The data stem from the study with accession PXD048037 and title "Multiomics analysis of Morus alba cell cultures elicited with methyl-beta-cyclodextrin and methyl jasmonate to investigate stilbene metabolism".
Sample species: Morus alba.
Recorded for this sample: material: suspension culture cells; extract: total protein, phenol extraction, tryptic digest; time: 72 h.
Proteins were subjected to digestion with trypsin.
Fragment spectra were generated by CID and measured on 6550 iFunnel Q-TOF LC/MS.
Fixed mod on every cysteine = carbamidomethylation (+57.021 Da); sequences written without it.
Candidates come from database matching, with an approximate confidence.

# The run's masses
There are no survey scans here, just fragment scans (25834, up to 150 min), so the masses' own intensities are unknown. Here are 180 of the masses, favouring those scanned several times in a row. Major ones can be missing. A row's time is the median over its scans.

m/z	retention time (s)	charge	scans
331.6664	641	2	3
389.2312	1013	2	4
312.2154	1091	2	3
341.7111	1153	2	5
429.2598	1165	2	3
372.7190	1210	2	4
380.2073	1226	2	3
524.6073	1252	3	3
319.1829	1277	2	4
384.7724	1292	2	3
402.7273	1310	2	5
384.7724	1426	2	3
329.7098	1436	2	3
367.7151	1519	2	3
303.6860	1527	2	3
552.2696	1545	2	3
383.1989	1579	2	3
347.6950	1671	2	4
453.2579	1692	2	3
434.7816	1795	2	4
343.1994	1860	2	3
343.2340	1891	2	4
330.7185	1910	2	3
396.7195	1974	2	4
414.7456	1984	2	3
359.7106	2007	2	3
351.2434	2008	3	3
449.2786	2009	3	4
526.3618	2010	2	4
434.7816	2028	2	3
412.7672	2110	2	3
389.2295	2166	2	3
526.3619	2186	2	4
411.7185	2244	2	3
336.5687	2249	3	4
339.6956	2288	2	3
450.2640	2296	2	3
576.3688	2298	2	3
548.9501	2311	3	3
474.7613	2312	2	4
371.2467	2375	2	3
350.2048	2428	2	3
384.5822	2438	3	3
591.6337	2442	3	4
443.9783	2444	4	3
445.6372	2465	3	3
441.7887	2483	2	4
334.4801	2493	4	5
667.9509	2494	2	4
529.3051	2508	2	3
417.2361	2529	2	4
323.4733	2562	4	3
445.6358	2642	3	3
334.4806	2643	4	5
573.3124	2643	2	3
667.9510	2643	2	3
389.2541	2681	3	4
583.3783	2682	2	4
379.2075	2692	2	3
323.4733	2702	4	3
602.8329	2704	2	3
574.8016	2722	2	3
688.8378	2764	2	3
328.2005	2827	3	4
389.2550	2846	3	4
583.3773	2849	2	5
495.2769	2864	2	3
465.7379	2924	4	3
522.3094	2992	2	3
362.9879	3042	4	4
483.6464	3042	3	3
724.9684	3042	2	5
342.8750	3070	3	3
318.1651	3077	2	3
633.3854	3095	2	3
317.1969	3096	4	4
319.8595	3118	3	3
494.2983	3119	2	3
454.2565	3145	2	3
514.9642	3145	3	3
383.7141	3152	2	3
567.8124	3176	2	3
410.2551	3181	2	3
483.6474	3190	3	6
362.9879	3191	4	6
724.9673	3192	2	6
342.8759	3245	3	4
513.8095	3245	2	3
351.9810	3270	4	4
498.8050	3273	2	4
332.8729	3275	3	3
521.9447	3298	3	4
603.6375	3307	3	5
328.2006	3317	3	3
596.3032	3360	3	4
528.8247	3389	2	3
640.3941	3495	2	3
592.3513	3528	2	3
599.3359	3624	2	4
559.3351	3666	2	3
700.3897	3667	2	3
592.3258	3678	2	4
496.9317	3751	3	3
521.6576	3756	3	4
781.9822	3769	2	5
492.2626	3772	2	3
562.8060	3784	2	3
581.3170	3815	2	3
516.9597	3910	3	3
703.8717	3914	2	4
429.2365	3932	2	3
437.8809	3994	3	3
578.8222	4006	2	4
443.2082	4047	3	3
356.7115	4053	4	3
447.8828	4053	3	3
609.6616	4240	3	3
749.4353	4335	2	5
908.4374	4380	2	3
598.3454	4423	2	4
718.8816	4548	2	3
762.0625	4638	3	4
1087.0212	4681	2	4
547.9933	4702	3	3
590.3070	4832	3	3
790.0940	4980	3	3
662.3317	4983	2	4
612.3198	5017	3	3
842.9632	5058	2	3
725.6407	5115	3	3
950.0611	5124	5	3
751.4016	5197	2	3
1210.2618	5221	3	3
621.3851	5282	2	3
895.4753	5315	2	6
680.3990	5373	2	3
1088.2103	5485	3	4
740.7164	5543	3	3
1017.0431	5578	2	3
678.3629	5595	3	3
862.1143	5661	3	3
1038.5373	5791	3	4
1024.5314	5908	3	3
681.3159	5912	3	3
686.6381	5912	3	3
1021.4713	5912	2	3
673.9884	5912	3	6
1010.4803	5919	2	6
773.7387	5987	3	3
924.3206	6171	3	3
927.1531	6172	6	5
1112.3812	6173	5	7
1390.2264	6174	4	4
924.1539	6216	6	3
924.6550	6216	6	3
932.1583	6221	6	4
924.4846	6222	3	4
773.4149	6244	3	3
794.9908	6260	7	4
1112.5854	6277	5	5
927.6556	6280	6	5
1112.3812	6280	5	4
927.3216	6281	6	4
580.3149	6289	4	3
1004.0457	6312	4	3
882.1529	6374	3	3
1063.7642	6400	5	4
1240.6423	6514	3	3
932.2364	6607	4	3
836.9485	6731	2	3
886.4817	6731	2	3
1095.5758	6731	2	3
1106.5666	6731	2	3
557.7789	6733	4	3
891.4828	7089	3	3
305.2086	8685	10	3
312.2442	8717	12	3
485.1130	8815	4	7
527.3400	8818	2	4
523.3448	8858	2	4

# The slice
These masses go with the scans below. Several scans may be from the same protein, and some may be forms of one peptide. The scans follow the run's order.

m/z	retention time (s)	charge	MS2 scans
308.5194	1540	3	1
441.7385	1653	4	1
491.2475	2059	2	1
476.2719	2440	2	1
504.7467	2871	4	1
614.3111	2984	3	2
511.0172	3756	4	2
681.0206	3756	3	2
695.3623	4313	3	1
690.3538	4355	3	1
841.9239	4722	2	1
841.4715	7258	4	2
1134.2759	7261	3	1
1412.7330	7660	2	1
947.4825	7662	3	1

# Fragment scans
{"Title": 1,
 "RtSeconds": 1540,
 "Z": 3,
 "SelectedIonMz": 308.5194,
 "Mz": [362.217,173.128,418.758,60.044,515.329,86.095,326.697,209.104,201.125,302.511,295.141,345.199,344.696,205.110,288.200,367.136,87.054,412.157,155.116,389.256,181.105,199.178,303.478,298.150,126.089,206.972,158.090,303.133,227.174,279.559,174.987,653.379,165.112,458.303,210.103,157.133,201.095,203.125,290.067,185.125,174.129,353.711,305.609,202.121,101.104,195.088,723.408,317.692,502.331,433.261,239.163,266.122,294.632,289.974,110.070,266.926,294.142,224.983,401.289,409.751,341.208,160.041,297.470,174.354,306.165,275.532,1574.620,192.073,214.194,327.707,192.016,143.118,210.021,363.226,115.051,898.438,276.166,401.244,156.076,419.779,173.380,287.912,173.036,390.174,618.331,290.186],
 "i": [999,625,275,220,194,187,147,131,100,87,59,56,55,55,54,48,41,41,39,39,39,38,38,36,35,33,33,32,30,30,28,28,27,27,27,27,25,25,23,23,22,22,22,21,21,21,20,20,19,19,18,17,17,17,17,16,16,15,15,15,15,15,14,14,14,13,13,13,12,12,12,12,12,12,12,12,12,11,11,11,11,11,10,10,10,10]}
Top hit: SLAHGGLIR (prob. 0.99)
From: 40S ribosomal protein S12 (L484_013506, W9R0I8, Morus notabilis)
Annotation: {"60.044": "a1", "86.095": "Imm-L/I", "87.054": "internal-GG-CO", "110.070": "Imm-H", "115.051": "internal-GG", "158.090": "y1-NH3", "173.128": "a2", "174.129": "a2 iso1", "195.088": "internal-HG", "201.125": "b2", "205.110": "b4²⁺", "209.104": "internal-AH", "227.174": "internal-LI", "266.122": "internal-AHG", "288.200": "y2", "302.511": "parent-H2O³⁺", "326.697": "y6²⁺", "362.217": "y7²⁺", "401.289": "y3", "418.758": "y8²⁺", "458.303": "y4", "515.329": "y5", "618.331": "b7-H2O"}

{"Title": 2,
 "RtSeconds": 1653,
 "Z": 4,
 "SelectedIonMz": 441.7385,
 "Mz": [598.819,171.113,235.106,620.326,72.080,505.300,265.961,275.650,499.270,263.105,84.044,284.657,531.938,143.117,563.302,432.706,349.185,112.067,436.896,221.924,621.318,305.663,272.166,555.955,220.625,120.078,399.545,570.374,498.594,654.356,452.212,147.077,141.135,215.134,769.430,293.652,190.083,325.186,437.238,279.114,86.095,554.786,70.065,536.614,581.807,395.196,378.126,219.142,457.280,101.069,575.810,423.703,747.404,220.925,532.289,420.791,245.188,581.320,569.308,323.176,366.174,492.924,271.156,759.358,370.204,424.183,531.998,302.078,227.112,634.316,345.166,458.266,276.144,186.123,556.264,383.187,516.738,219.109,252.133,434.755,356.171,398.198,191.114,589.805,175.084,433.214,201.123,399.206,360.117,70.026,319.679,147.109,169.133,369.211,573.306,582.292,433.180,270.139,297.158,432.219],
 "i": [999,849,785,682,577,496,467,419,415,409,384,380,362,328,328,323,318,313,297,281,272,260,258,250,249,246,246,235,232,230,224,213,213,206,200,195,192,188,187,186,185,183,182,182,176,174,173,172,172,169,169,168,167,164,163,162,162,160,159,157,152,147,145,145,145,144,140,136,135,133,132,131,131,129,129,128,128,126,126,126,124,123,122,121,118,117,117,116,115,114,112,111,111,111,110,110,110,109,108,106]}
Top hit: VATPAQAQEVHSELRK (prob. 0.90)
From: a variant or close relative of Triosephosphate isomerase, cytosolic (L484_010743, W9S728, Morus notabilis)
Annotation: {"70.065": "Imm-P", "72.080": "Imm-V", "84.044": "Imm-E-H2O", "86.095": "Imm-L/I", "101.069": "Imm-Q", "143.117": "a2", "171.113": "b2", "366.174": "internal-EVH", "369.211": "b4", "399.545": "y10³⁺", "434.755": "y7²⁺", "437.238": "parent-H2O⁴⁺", "499.270": "y8²⁺", "554.786": "y9-NH3²⁺", "563.302": "y9²⁺", "598.819": "y10²⁺", "769.430": "y6"}

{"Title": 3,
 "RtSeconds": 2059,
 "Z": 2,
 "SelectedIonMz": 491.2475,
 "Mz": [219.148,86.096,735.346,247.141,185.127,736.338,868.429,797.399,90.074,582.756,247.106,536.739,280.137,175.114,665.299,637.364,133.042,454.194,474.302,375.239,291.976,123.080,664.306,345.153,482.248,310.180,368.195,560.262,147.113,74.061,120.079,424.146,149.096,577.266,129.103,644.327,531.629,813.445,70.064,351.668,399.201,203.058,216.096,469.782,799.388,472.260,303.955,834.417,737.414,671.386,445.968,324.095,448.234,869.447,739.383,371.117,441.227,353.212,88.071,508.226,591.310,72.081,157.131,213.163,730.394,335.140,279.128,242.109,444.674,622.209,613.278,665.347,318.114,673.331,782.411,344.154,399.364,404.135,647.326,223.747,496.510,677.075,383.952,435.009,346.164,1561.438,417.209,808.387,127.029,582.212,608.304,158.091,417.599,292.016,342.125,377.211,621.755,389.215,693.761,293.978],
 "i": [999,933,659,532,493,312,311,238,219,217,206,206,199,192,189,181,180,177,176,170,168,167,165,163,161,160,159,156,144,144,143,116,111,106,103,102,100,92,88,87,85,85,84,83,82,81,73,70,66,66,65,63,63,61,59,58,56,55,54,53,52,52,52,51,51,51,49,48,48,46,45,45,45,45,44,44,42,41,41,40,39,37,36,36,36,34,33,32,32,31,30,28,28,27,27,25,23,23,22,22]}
Top hit: FVASELCR (prob. 0.99)
From: Sex determination protein tasselseed-2 (L484_008695, W9RB79, Morus notabilis)
Annotation: {"72.081": "Imm-V", "86.096": "Imm-L/I", "120.079": "Imm-F", "133.042": "Imm-C(cam)", "158.091": "y1-NH3", "219.148": "a2", "247.141": "b2", "280.137": "y4-H2O²⁺", "448.234": "y3", "482.248": "parent-H2O²⁺", "577.266": "y4", "664.306": "y5", "735.346": "y6", "834.417": "y7"}

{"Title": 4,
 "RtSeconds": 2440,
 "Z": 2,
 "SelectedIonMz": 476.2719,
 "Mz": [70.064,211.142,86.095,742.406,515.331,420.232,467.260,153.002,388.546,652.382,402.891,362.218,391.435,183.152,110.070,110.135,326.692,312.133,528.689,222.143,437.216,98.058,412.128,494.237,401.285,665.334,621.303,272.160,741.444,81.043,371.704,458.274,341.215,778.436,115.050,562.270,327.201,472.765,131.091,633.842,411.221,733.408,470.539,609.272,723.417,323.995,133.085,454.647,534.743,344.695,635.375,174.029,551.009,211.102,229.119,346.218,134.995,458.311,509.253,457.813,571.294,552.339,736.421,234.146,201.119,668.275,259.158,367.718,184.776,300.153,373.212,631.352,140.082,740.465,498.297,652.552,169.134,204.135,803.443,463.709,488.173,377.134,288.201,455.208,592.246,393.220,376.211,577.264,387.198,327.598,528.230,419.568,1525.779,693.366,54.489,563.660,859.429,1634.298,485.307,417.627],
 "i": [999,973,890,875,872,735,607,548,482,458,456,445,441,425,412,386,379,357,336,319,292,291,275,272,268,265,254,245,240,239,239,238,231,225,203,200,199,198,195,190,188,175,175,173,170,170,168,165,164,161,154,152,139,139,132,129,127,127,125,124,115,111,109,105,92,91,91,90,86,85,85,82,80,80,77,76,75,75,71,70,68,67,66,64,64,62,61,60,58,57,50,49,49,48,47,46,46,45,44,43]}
Compared with scan 1, the neutral mass is about 27.99 Da heavier. Recurring here: scan 1's y2, y3, y4, y5, y6²⁺ and y7²⁺. Moved by the same mass: that scan's b2 to 229.119.
Top hit: (fo)-SLAHGGLIR (prob. 0.80) or S(fo)LAHGGLIR (prob. 0.05)
From: 40S ribosomal protein S12 (L484_013506, W9R0I8, Morus notabilis)
Annotation (best match): {"86.095": "Imm-L/I", "110.070": "Imm-H", "201.119": "a2", "229.119": "b2", "272.160": "a3", "288.201": "y2", "300.153": "b3", "326.692": "y6²⁺", "341.215": "internal-GGLI", "362.218": "y7²⁺", "401.285": "y3", "437.216": "b4", "458.311": "y4", "467.260": "parent-H2O²⁺", "494.237": "b5", "498.297": "y5-NH3", "515.331": "y5", "635.375": "y6-NH3", "652.382": "y6", "723.417": "y7"}

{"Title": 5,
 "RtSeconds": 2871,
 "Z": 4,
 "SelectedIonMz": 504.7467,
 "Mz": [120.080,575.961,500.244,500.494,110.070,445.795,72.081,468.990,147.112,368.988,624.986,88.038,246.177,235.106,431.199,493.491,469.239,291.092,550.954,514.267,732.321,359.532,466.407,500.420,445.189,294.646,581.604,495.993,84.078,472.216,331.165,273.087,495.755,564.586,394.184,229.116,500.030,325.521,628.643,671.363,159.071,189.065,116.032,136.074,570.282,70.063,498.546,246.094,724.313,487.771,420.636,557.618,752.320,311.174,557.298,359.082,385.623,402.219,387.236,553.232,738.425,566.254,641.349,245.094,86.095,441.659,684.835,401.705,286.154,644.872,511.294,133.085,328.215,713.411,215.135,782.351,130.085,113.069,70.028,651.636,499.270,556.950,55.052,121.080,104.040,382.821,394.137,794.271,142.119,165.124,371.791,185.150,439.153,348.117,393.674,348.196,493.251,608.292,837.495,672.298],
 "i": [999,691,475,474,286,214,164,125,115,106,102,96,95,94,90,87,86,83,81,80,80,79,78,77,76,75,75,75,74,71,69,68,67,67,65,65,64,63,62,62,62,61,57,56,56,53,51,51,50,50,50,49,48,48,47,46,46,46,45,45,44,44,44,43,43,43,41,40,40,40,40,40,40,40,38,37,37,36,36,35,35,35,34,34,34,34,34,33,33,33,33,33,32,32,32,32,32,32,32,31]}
Top hit: (fo)-DFGEDHEALHVVQQHVK (prob. 0.80) or something unlisted (prob. 0.20)
From: 40S ribosomal protein S12 (L484_013506, W9R0I8, Morus notabilis), if the peptide is right
Annotation: {"72.081": "Imm-V", "86.095": "Imm-L/I", "88.038": "Imm-D", "110.070": "Imm-H", "116.032": "a1", "120.080": "Imm-F", "130.085": "y1-NH3", "147.112": "y1", "246.177": "y2", "273.087": "b2-H2O", "291.092": "b2", "325.521": "y8³⁺", "348.117": "b3", "394.184": "internal-QQH", "420.636": "b7-H2O²⁺", "439.153": "internal-GEDH", "468.990": "y16⁴⁺", "469.239": "y16⁴⁺ iso1", "487.771": "y8²⁺", "493.251": "internal-VQQH", "500.244": "parent-H2O⁴⁺", "500.494": "parent-NH3⁴⁺", "511.294": "y4", "556.950": "y14³⁺", "575.961": "y15³⁺", "624.986": "y16³⁺", "738.425": "y6", "837.495": "y7"}

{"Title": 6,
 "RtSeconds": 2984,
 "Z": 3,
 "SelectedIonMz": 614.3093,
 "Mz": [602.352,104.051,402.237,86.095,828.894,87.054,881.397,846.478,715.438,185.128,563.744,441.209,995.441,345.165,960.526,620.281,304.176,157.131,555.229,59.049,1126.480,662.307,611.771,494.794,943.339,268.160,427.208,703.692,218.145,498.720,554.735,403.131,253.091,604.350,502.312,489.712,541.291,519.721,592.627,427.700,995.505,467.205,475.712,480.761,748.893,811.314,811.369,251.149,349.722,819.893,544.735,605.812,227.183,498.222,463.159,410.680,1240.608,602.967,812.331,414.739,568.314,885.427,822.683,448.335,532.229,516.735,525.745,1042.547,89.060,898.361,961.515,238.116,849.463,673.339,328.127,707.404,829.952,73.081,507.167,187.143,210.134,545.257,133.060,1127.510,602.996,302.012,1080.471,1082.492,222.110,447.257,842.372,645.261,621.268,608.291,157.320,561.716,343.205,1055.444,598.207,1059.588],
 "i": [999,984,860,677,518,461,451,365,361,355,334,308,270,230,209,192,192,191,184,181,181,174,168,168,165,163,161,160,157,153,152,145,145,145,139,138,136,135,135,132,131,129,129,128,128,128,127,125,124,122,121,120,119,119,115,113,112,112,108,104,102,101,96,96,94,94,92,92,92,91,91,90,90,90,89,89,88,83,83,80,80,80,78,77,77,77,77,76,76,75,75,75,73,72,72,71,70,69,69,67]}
Top hit: ALCADHNVNMLTVPSAK (prob. 0.99)
From: 40S ribosomal protein S12 (L484_013506, W9R0I8, Morus notabilis)
Annotation: {"86.095": "Imm-L/I", "104.051": "Imm-M", "157.131": "a2", "185.128": "b2", "345.165": "b3", "402.237": "y4", "414.739": "y8-H2O²⁺", "441.209": "b8²⁺", "480.761": "y9²⁺", "489.712": "b9-NH3²⁺", "498.222": "b9²⁺", "554.735": "b10-H2O²⁺", "555.229": "b10-NH3²⁺", "563.744": "b10²⁺", "602.352": "y6", "611.771": "b11-NH3²⁺", "620.281": "b11²⁺", "662.307": "b12-NH3²⁺", "715.438": "y7", "748.893": "y14²⁺", "819.893": "y15-H2O²⁺", "828.894": "y15²⁺", "846.478": "y8", "881.397": "b8", "885.427": "y16²⁺", "960.526": "y9", "995.441": "b9", "1042.547": "y10-NH3", "1059.588": "y10", "1126.480": "b10"}

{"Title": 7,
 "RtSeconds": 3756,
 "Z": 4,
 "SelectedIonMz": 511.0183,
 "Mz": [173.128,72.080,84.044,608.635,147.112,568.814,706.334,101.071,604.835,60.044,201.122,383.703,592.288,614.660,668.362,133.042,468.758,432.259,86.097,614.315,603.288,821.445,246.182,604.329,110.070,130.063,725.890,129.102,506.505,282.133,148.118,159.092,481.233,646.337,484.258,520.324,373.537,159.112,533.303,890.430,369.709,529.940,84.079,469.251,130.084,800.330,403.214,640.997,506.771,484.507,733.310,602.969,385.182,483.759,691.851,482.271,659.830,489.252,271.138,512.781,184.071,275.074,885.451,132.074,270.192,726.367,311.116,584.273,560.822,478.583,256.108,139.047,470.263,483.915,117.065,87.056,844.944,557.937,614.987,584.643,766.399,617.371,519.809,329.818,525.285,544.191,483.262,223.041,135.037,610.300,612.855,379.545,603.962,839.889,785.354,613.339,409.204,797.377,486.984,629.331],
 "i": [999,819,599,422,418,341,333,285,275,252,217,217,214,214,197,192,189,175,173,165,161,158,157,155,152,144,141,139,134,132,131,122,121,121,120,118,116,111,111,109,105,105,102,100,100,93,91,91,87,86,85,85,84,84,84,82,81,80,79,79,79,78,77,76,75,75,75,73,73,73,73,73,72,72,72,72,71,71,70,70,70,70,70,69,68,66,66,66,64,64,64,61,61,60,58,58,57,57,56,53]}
Top hit: SLLRPDFHVAAQNCWVK (prob. 0.99)
From: Triosephosphate isomerase, cytosolic (L484_010743, W9S728, Morus notabilis)
Annotation: {"60.044": "a1", "72.080": "Imm-V", "84.044": "Imm-Q-NH3", "86.097": "Imm-L/I", "87.056": "Imm-N", "101.071": "Imm-Q", "110.070": "Imm-H", "129.102": "y1-H2O", "130.084": "y1-NH3", "133.042": "Imm-C(cam)", "147.112": "y1", "159.092": "Imm-W", "173.128": "a2", "201.122": "b2", "246.182": "y2", "271.138": "internal-AAQ", "379.545": "b10³⁺", "385.182": "internal-AAQN", "432.259": "y3", "482.271": "internal-LRPD", "483.759": "b8²⁺", "483.915": "b13³⁺", "506.505": "parent-H2O⁴⁺", "533.303": "b9²⁺", "568.814": "b10²⁺", "592.288": "y4", "604.329": "b11²⁺", "614.315": "y15³⁺", "668.362": "b12²⁺", "706.334": "y5"}

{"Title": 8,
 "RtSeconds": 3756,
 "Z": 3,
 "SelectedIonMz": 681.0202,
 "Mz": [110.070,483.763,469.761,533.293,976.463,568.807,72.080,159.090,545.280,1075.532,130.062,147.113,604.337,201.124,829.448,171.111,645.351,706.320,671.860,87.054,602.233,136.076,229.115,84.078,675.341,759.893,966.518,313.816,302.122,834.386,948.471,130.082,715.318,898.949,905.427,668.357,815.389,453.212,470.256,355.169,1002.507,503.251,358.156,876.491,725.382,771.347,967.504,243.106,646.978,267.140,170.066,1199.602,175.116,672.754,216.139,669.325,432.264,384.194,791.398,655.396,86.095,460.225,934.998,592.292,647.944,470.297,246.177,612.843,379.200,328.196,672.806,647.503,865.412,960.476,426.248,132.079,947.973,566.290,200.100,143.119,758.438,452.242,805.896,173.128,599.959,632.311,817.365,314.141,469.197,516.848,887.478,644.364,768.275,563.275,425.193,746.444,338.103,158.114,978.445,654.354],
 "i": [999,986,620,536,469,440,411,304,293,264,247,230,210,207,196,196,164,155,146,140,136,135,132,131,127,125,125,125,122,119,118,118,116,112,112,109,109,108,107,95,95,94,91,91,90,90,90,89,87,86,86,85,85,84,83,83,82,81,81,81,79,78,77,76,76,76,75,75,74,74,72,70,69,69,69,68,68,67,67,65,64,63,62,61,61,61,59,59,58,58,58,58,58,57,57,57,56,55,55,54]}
The same neutral mass as scan 7, in a different charge state and at about the same time. Shared peaks include that scan's b9²⁺, b10²⁺, b11²⁺, b12²⁺, y1, y2, y3 and y4.
Top hit: SLLRPDFHVAAQNCWVK (prob. 0.99)
From: Triosephosphate isomerase, cytosolic (L484_010743, W9S728, Morus notabilis)
Annotation: {"72.080": "Imm-V", "86.095": "Imm-L/I", "87.054": "Imm-N", "110.070": "Imm-H", "143.119": "internal-VA-CO", "147.113": "y1", "159.090": "Imm-W", "171.111": "internal-VA", "173.128": "a2", "201.124": "b2", "246.177": "y2", "432.264": "y3", "453.212": "y7²⁺", "483.763": "b8²⁺", "533.293": "b9²⁺", "568.807": "b10²⁺", "592.292": "y4", "604.337": "b11²⁺", "668.357": "b12²⁺", "675.341": "parent-NH3³⁺", "725.382": "b13²⁺", "817.365": "y6-NH3", "829.448": "b7", "834.386": "y6", "905.427": "y7", "947.973": "b16²⁺", "948.471": "b16²⁺ iso1", "966.518": "b8", "976.463": "y8", "1075.532": "y9"}

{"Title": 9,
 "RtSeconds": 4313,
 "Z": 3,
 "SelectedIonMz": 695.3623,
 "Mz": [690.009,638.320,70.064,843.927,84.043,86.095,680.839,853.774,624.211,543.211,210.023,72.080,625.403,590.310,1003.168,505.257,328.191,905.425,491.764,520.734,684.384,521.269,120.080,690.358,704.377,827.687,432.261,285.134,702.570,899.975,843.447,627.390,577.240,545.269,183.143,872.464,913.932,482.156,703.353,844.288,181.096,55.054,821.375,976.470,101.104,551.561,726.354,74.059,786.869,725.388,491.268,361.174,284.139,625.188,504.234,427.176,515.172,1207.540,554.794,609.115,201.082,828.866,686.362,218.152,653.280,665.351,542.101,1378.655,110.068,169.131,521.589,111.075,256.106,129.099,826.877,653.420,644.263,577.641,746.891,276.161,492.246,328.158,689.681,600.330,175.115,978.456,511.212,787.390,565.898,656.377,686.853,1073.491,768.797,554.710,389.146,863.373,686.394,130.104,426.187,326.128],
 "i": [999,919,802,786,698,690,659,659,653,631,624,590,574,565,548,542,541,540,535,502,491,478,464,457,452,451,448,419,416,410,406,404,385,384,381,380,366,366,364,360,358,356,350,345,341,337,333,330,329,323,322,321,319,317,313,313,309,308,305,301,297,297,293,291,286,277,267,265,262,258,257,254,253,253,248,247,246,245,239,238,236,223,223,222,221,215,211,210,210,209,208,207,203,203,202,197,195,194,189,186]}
Top hit: no reliable match

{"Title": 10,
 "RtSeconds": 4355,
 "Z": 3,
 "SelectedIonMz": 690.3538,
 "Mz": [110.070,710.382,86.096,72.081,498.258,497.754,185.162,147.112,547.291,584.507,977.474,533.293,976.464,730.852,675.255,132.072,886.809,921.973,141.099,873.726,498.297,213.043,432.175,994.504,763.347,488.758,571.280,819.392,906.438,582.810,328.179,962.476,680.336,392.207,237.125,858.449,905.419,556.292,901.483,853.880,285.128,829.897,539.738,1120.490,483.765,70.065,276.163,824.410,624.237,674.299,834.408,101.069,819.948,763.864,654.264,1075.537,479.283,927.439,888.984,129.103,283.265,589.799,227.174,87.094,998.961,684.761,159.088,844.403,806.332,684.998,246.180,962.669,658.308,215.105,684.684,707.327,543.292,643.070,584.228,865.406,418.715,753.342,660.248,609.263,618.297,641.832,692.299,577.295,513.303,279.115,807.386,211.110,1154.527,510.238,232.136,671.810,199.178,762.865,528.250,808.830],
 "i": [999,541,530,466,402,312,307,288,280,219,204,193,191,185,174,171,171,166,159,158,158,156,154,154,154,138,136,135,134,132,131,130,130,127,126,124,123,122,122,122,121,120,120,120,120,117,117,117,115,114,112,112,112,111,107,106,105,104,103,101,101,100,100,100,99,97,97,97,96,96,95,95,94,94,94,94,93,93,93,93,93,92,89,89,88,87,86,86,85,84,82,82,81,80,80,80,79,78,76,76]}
Relative to scan 7, this peptide measures about 28.00 Da heavier. Shared peaks include scan 7's y1 and y2. Moved by the same mass, divided by the ion's charge: that scan's b8²⁺ to 497.754, b9²⁺ to 547.291, b10²⁺ to 582.810.
Top hit: (fo)-SLLRPDFHVAAQNCWVK (prob. 0.75) or S(fo)LLRPDFHVAAQNCWVK (prob. 0.10) or something unlisted (prob. 0.15)
From: Triosephosphate isomerase, cytosolic (L484_010743, W9S728, Morus notabilis)
Annotation (best match): {"70.065": "Imm-P", "72.081": "Imm-V", "86.096": "Imm-L/I", "110.070": "Imm-H", "129.103": "y1-H2O", "147.112": "y1", "211.110": "b2-H2O", "246.180": "y2", "488.758": "b8-H2O²⁺", "497.754": "b8²⁺", "498.297": "b4", "547.291": "b9²⁺", "582.810": "b10²⁺", "671.810": "y11-NH3²⁺", "680.336": "y11²⁺", "710.382": "b6", "819.392": "b14²⁺", "905.419": "y7", "976.464": "y8", "977.474": "b8-NH3", "994.504": "b8", "1075.537": "y9"}

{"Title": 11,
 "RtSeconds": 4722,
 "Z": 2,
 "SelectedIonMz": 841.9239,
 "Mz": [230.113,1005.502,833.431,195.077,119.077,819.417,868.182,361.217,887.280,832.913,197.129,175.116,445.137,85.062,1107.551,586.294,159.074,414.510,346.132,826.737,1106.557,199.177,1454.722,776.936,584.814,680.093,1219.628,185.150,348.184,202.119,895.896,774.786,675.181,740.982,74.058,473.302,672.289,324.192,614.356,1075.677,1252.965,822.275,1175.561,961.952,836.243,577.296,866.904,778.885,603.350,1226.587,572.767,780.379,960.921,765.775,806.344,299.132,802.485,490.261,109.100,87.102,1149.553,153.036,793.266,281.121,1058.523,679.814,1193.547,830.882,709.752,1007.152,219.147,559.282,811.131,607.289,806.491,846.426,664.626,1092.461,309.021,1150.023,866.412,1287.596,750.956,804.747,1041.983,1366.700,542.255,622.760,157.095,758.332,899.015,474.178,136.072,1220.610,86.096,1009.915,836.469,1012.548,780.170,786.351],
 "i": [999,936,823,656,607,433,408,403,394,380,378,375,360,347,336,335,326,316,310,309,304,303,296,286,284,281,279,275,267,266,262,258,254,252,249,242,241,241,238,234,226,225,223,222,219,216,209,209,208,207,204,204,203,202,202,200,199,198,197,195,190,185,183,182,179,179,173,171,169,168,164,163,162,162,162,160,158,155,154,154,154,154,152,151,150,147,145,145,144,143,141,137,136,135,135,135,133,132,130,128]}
Top hit: not identified

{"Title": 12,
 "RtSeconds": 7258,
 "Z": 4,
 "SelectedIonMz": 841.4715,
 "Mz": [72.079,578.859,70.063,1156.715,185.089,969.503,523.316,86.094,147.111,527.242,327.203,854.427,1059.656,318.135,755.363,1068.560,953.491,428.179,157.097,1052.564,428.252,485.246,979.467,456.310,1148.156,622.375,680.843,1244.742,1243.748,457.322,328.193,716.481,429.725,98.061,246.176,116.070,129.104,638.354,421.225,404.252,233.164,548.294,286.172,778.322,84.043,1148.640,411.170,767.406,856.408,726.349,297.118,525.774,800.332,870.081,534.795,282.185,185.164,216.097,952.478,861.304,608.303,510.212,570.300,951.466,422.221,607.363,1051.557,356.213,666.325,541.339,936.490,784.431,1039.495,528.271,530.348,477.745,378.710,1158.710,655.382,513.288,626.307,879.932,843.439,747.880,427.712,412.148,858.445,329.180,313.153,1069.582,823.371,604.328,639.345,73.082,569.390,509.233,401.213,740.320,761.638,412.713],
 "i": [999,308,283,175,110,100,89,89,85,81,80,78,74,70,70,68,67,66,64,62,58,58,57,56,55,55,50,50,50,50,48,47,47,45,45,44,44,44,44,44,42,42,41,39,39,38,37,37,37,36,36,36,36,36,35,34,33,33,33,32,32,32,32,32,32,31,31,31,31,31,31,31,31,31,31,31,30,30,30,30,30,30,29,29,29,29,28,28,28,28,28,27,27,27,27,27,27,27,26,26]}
Top hit: IVNTLNEGQVPSQDVVEVVVSPPFVFLPLVK (prob. 0.90)
From: Triosephosphate isomerase, cytosolic (L484_010743, W9S728, Morus notabilis)
Annotation: {"70.063": "Imm-P", "72.079": "Imm-V", "73.082": "Imm-V iso1", "86.094": "Imm-L/I", "129.104": "y1-H2O", "147.111": "y1", "185.164": "a2", "216.097": "internal-NT", "313.153": "internal-PSQ", "327.203": "b3", "329.180": "internal-NTL", "428.179": "internal-PSQD", "428.252": "b4", "456.310": "y4", "523.316": "b5-H2O", "541.339": "b5", "578.859": "y10²⁺", "622.375": "y11²⁺", "638.354": "b6-NH3", "655.382": "b6", "716.481": "y6", "767.406": "b7-NH3", "784.431": "b7", "952.478": "b9-NH3", "969.503": "b9", "1051.557": "b10-NH3", "1059.656": "y9", "1068.560": "b10", "1148.156": "y21²⁺", "1156.715": "y10", "1243.748": "y11", "1244.742": "y11 iso1"}

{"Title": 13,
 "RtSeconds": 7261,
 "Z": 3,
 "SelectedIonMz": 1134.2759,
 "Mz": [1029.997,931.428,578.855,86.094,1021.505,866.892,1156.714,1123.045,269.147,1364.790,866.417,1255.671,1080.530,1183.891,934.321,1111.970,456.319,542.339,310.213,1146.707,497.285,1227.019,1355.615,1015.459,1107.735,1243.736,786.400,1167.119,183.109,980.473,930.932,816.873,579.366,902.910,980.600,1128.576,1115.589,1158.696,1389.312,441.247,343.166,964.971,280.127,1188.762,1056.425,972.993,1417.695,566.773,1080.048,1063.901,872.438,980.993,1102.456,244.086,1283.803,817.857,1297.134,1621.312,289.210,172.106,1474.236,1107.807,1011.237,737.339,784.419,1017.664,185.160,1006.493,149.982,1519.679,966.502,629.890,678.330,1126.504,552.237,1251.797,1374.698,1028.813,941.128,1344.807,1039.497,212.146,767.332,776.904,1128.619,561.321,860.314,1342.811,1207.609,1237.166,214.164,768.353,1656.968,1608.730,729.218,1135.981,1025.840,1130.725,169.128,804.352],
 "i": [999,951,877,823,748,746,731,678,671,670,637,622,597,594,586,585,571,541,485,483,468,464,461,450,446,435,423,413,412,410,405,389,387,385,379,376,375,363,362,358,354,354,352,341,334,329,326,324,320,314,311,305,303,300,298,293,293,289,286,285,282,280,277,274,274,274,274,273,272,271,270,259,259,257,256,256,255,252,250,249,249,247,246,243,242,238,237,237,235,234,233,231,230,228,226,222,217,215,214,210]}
Top hit: IVNTLNEGQVPSQDVVEVVVSPPFVFLPLVK + a calcium ion in place of two protons (+37.947 Da) (site open) (prob. 0.40) or something unlisted (prob. 0.60)
From: Triosephosphate isomerase, cytosolic (L484_010743, W9S728, Morus notabilis), if the peptide is right
Annotation: {"86.094": "Imm-L/I", "456.319": "y4", "578.855": "y10²⁺", "784.419": "b7", "1128.619": "parent-NH3³⁺", "1156.714": "y10", "1167.119": "y21²⁺", "1243.736": "y11", "1342.811": "y12"}

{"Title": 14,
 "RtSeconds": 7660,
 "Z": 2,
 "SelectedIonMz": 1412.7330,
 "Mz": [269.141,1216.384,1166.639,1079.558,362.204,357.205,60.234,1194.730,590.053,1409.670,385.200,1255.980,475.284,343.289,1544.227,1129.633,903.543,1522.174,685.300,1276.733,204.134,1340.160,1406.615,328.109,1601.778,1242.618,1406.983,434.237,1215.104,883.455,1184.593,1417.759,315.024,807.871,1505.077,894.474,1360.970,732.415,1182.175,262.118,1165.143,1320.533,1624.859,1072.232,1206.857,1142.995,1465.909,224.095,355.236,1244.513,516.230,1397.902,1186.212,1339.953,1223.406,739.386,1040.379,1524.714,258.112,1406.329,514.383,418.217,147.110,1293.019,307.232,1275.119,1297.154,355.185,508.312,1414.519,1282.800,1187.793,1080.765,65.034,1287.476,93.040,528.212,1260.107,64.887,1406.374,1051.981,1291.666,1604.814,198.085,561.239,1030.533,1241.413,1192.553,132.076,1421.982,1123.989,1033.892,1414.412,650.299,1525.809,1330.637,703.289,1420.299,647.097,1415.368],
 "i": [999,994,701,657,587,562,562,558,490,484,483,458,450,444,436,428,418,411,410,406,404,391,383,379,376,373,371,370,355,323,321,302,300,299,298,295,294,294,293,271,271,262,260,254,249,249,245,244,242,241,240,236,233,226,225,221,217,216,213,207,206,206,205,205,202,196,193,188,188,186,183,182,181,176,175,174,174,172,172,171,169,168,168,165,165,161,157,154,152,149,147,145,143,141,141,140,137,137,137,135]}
Top hit: AIAELVSDWTNVVLAYEPVWAIGTGK with a sodium ion in place of a proton (+21.982 Da) (unlocalised) (prob. 0.40) or something unlisted (prob. 0.60)
From: Triosephosphate isomerase, cytosolic (L484_010743, W9S728, Morus notabilis), if the peptide is right
Annotation: {"147.110": "y1", "204.134": "y2", "362.204": "y4", "475.284": "y5", "732.415": "y7", "1079.558": "y10", "1242.618": "y11", "1525.809": "y14", "1624.859": "y15"}

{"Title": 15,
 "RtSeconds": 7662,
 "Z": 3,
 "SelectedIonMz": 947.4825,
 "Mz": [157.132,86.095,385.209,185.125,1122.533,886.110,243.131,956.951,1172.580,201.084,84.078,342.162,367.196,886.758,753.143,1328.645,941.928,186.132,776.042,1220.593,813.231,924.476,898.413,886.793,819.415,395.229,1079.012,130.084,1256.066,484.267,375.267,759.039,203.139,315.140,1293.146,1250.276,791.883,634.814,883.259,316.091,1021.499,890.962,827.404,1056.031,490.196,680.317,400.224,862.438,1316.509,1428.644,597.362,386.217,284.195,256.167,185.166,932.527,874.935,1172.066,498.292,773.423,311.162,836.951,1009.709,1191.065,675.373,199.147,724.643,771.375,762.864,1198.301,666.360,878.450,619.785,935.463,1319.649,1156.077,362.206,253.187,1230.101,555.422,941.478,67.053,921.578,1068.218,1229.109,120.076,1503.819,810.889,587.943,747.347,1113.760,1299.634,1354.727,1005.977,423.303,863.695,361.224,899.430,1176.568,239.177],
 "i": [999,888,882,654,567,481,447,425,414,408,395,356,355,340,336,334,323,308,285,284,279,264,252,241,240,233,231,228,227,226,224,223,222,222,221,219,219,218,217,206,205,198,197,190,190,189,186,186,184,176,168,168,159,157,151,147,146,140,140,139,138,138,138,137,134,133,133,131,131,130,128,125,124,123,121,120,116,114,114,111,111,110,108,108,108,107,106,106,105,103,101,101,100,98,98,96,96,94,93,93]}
Top hit: none found

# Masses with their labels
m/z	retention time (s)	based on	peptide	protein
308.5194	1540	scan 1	SLAHGGLIR	40S ribosomal protein S12 (W9R0I8)
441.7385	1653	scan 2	VATPAQAQEVHSELRK	a variant or close relative of Triosephosphate isomerase, cytosolic (W9S728)
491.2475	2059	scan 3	FVASELCR	Sex determination protein tasselseed-2 (W9RB79)
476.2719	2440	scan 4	(fo)-SLAHGGLIR (site uncertain)	40S ribosomal protein S12 (W9R0I8)
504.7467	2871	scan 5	(fo)-DFGEDHEALHVVQQHVK (uncertain)	40S ribosomal protein S12 (W9R0I8), if the peptide is right
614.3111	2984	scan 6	ALCADHNVNMLTVPSAK	40S ribosomal protein S12 (W9R0I8)
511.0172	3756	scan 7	SLLRPDFHVAAQNCWVK	Triosephosphate isomerase, cytosolic (W9S728)
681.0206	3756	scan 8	SLLRPDFHVAAQNCWVK	Triosephosphate isomerase, cytosolic (W9S728)
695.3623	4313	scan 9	not assigned	-
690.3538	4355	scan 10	(fo)-SLLRPDFHVAAQNCWVK (site uncertain)	Triosephosphate isomerase, cytosolic (W9S728)
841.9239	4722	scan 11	not assigned	-
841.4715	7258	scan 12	IVNTLNEGQVPSQDVVEVVVSPPFVFLPLVK	Triosephosphate isomerase, cytosolic (W9S728)
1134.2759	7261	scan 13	IVNTLNEGQVPSQDVVEVVVSPPFVFLPLVK and a calcium ion in place of two protons (+37.947 Da), position not fixed by the fragments (only a guess)	Triosephosphate isomerase, cytosolic (W9S728), if the peptide is right
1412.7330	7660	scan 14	AIAELVSDWTNVVLAYEPVWAIGTGK, carrying a sodium ion in place of a proton (+21.982 Da) at an undetermined site (only a guess)	Triosephosphate isomerase, cytosolic (W9S728), if the peptide is right
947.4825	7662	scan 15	not assigned	-

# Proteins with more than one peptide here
- Scans 1, 4 and 6: 2 peptides of 40S ribosomal protein S12 (L484_013506, W9R0I8, Morus notabilis). These scans cover residues 35-43 and 77-93 of its 141 residues. Scan 5 may belong here too.
- Scans 2, 7, 8, 10 and 12: 3 peptides of Triosephosphate isomerase, cytosolic (L484_010743, W9S728, Morus notabilis) or of its close relatives. Scans 13 and 14 may belong here too.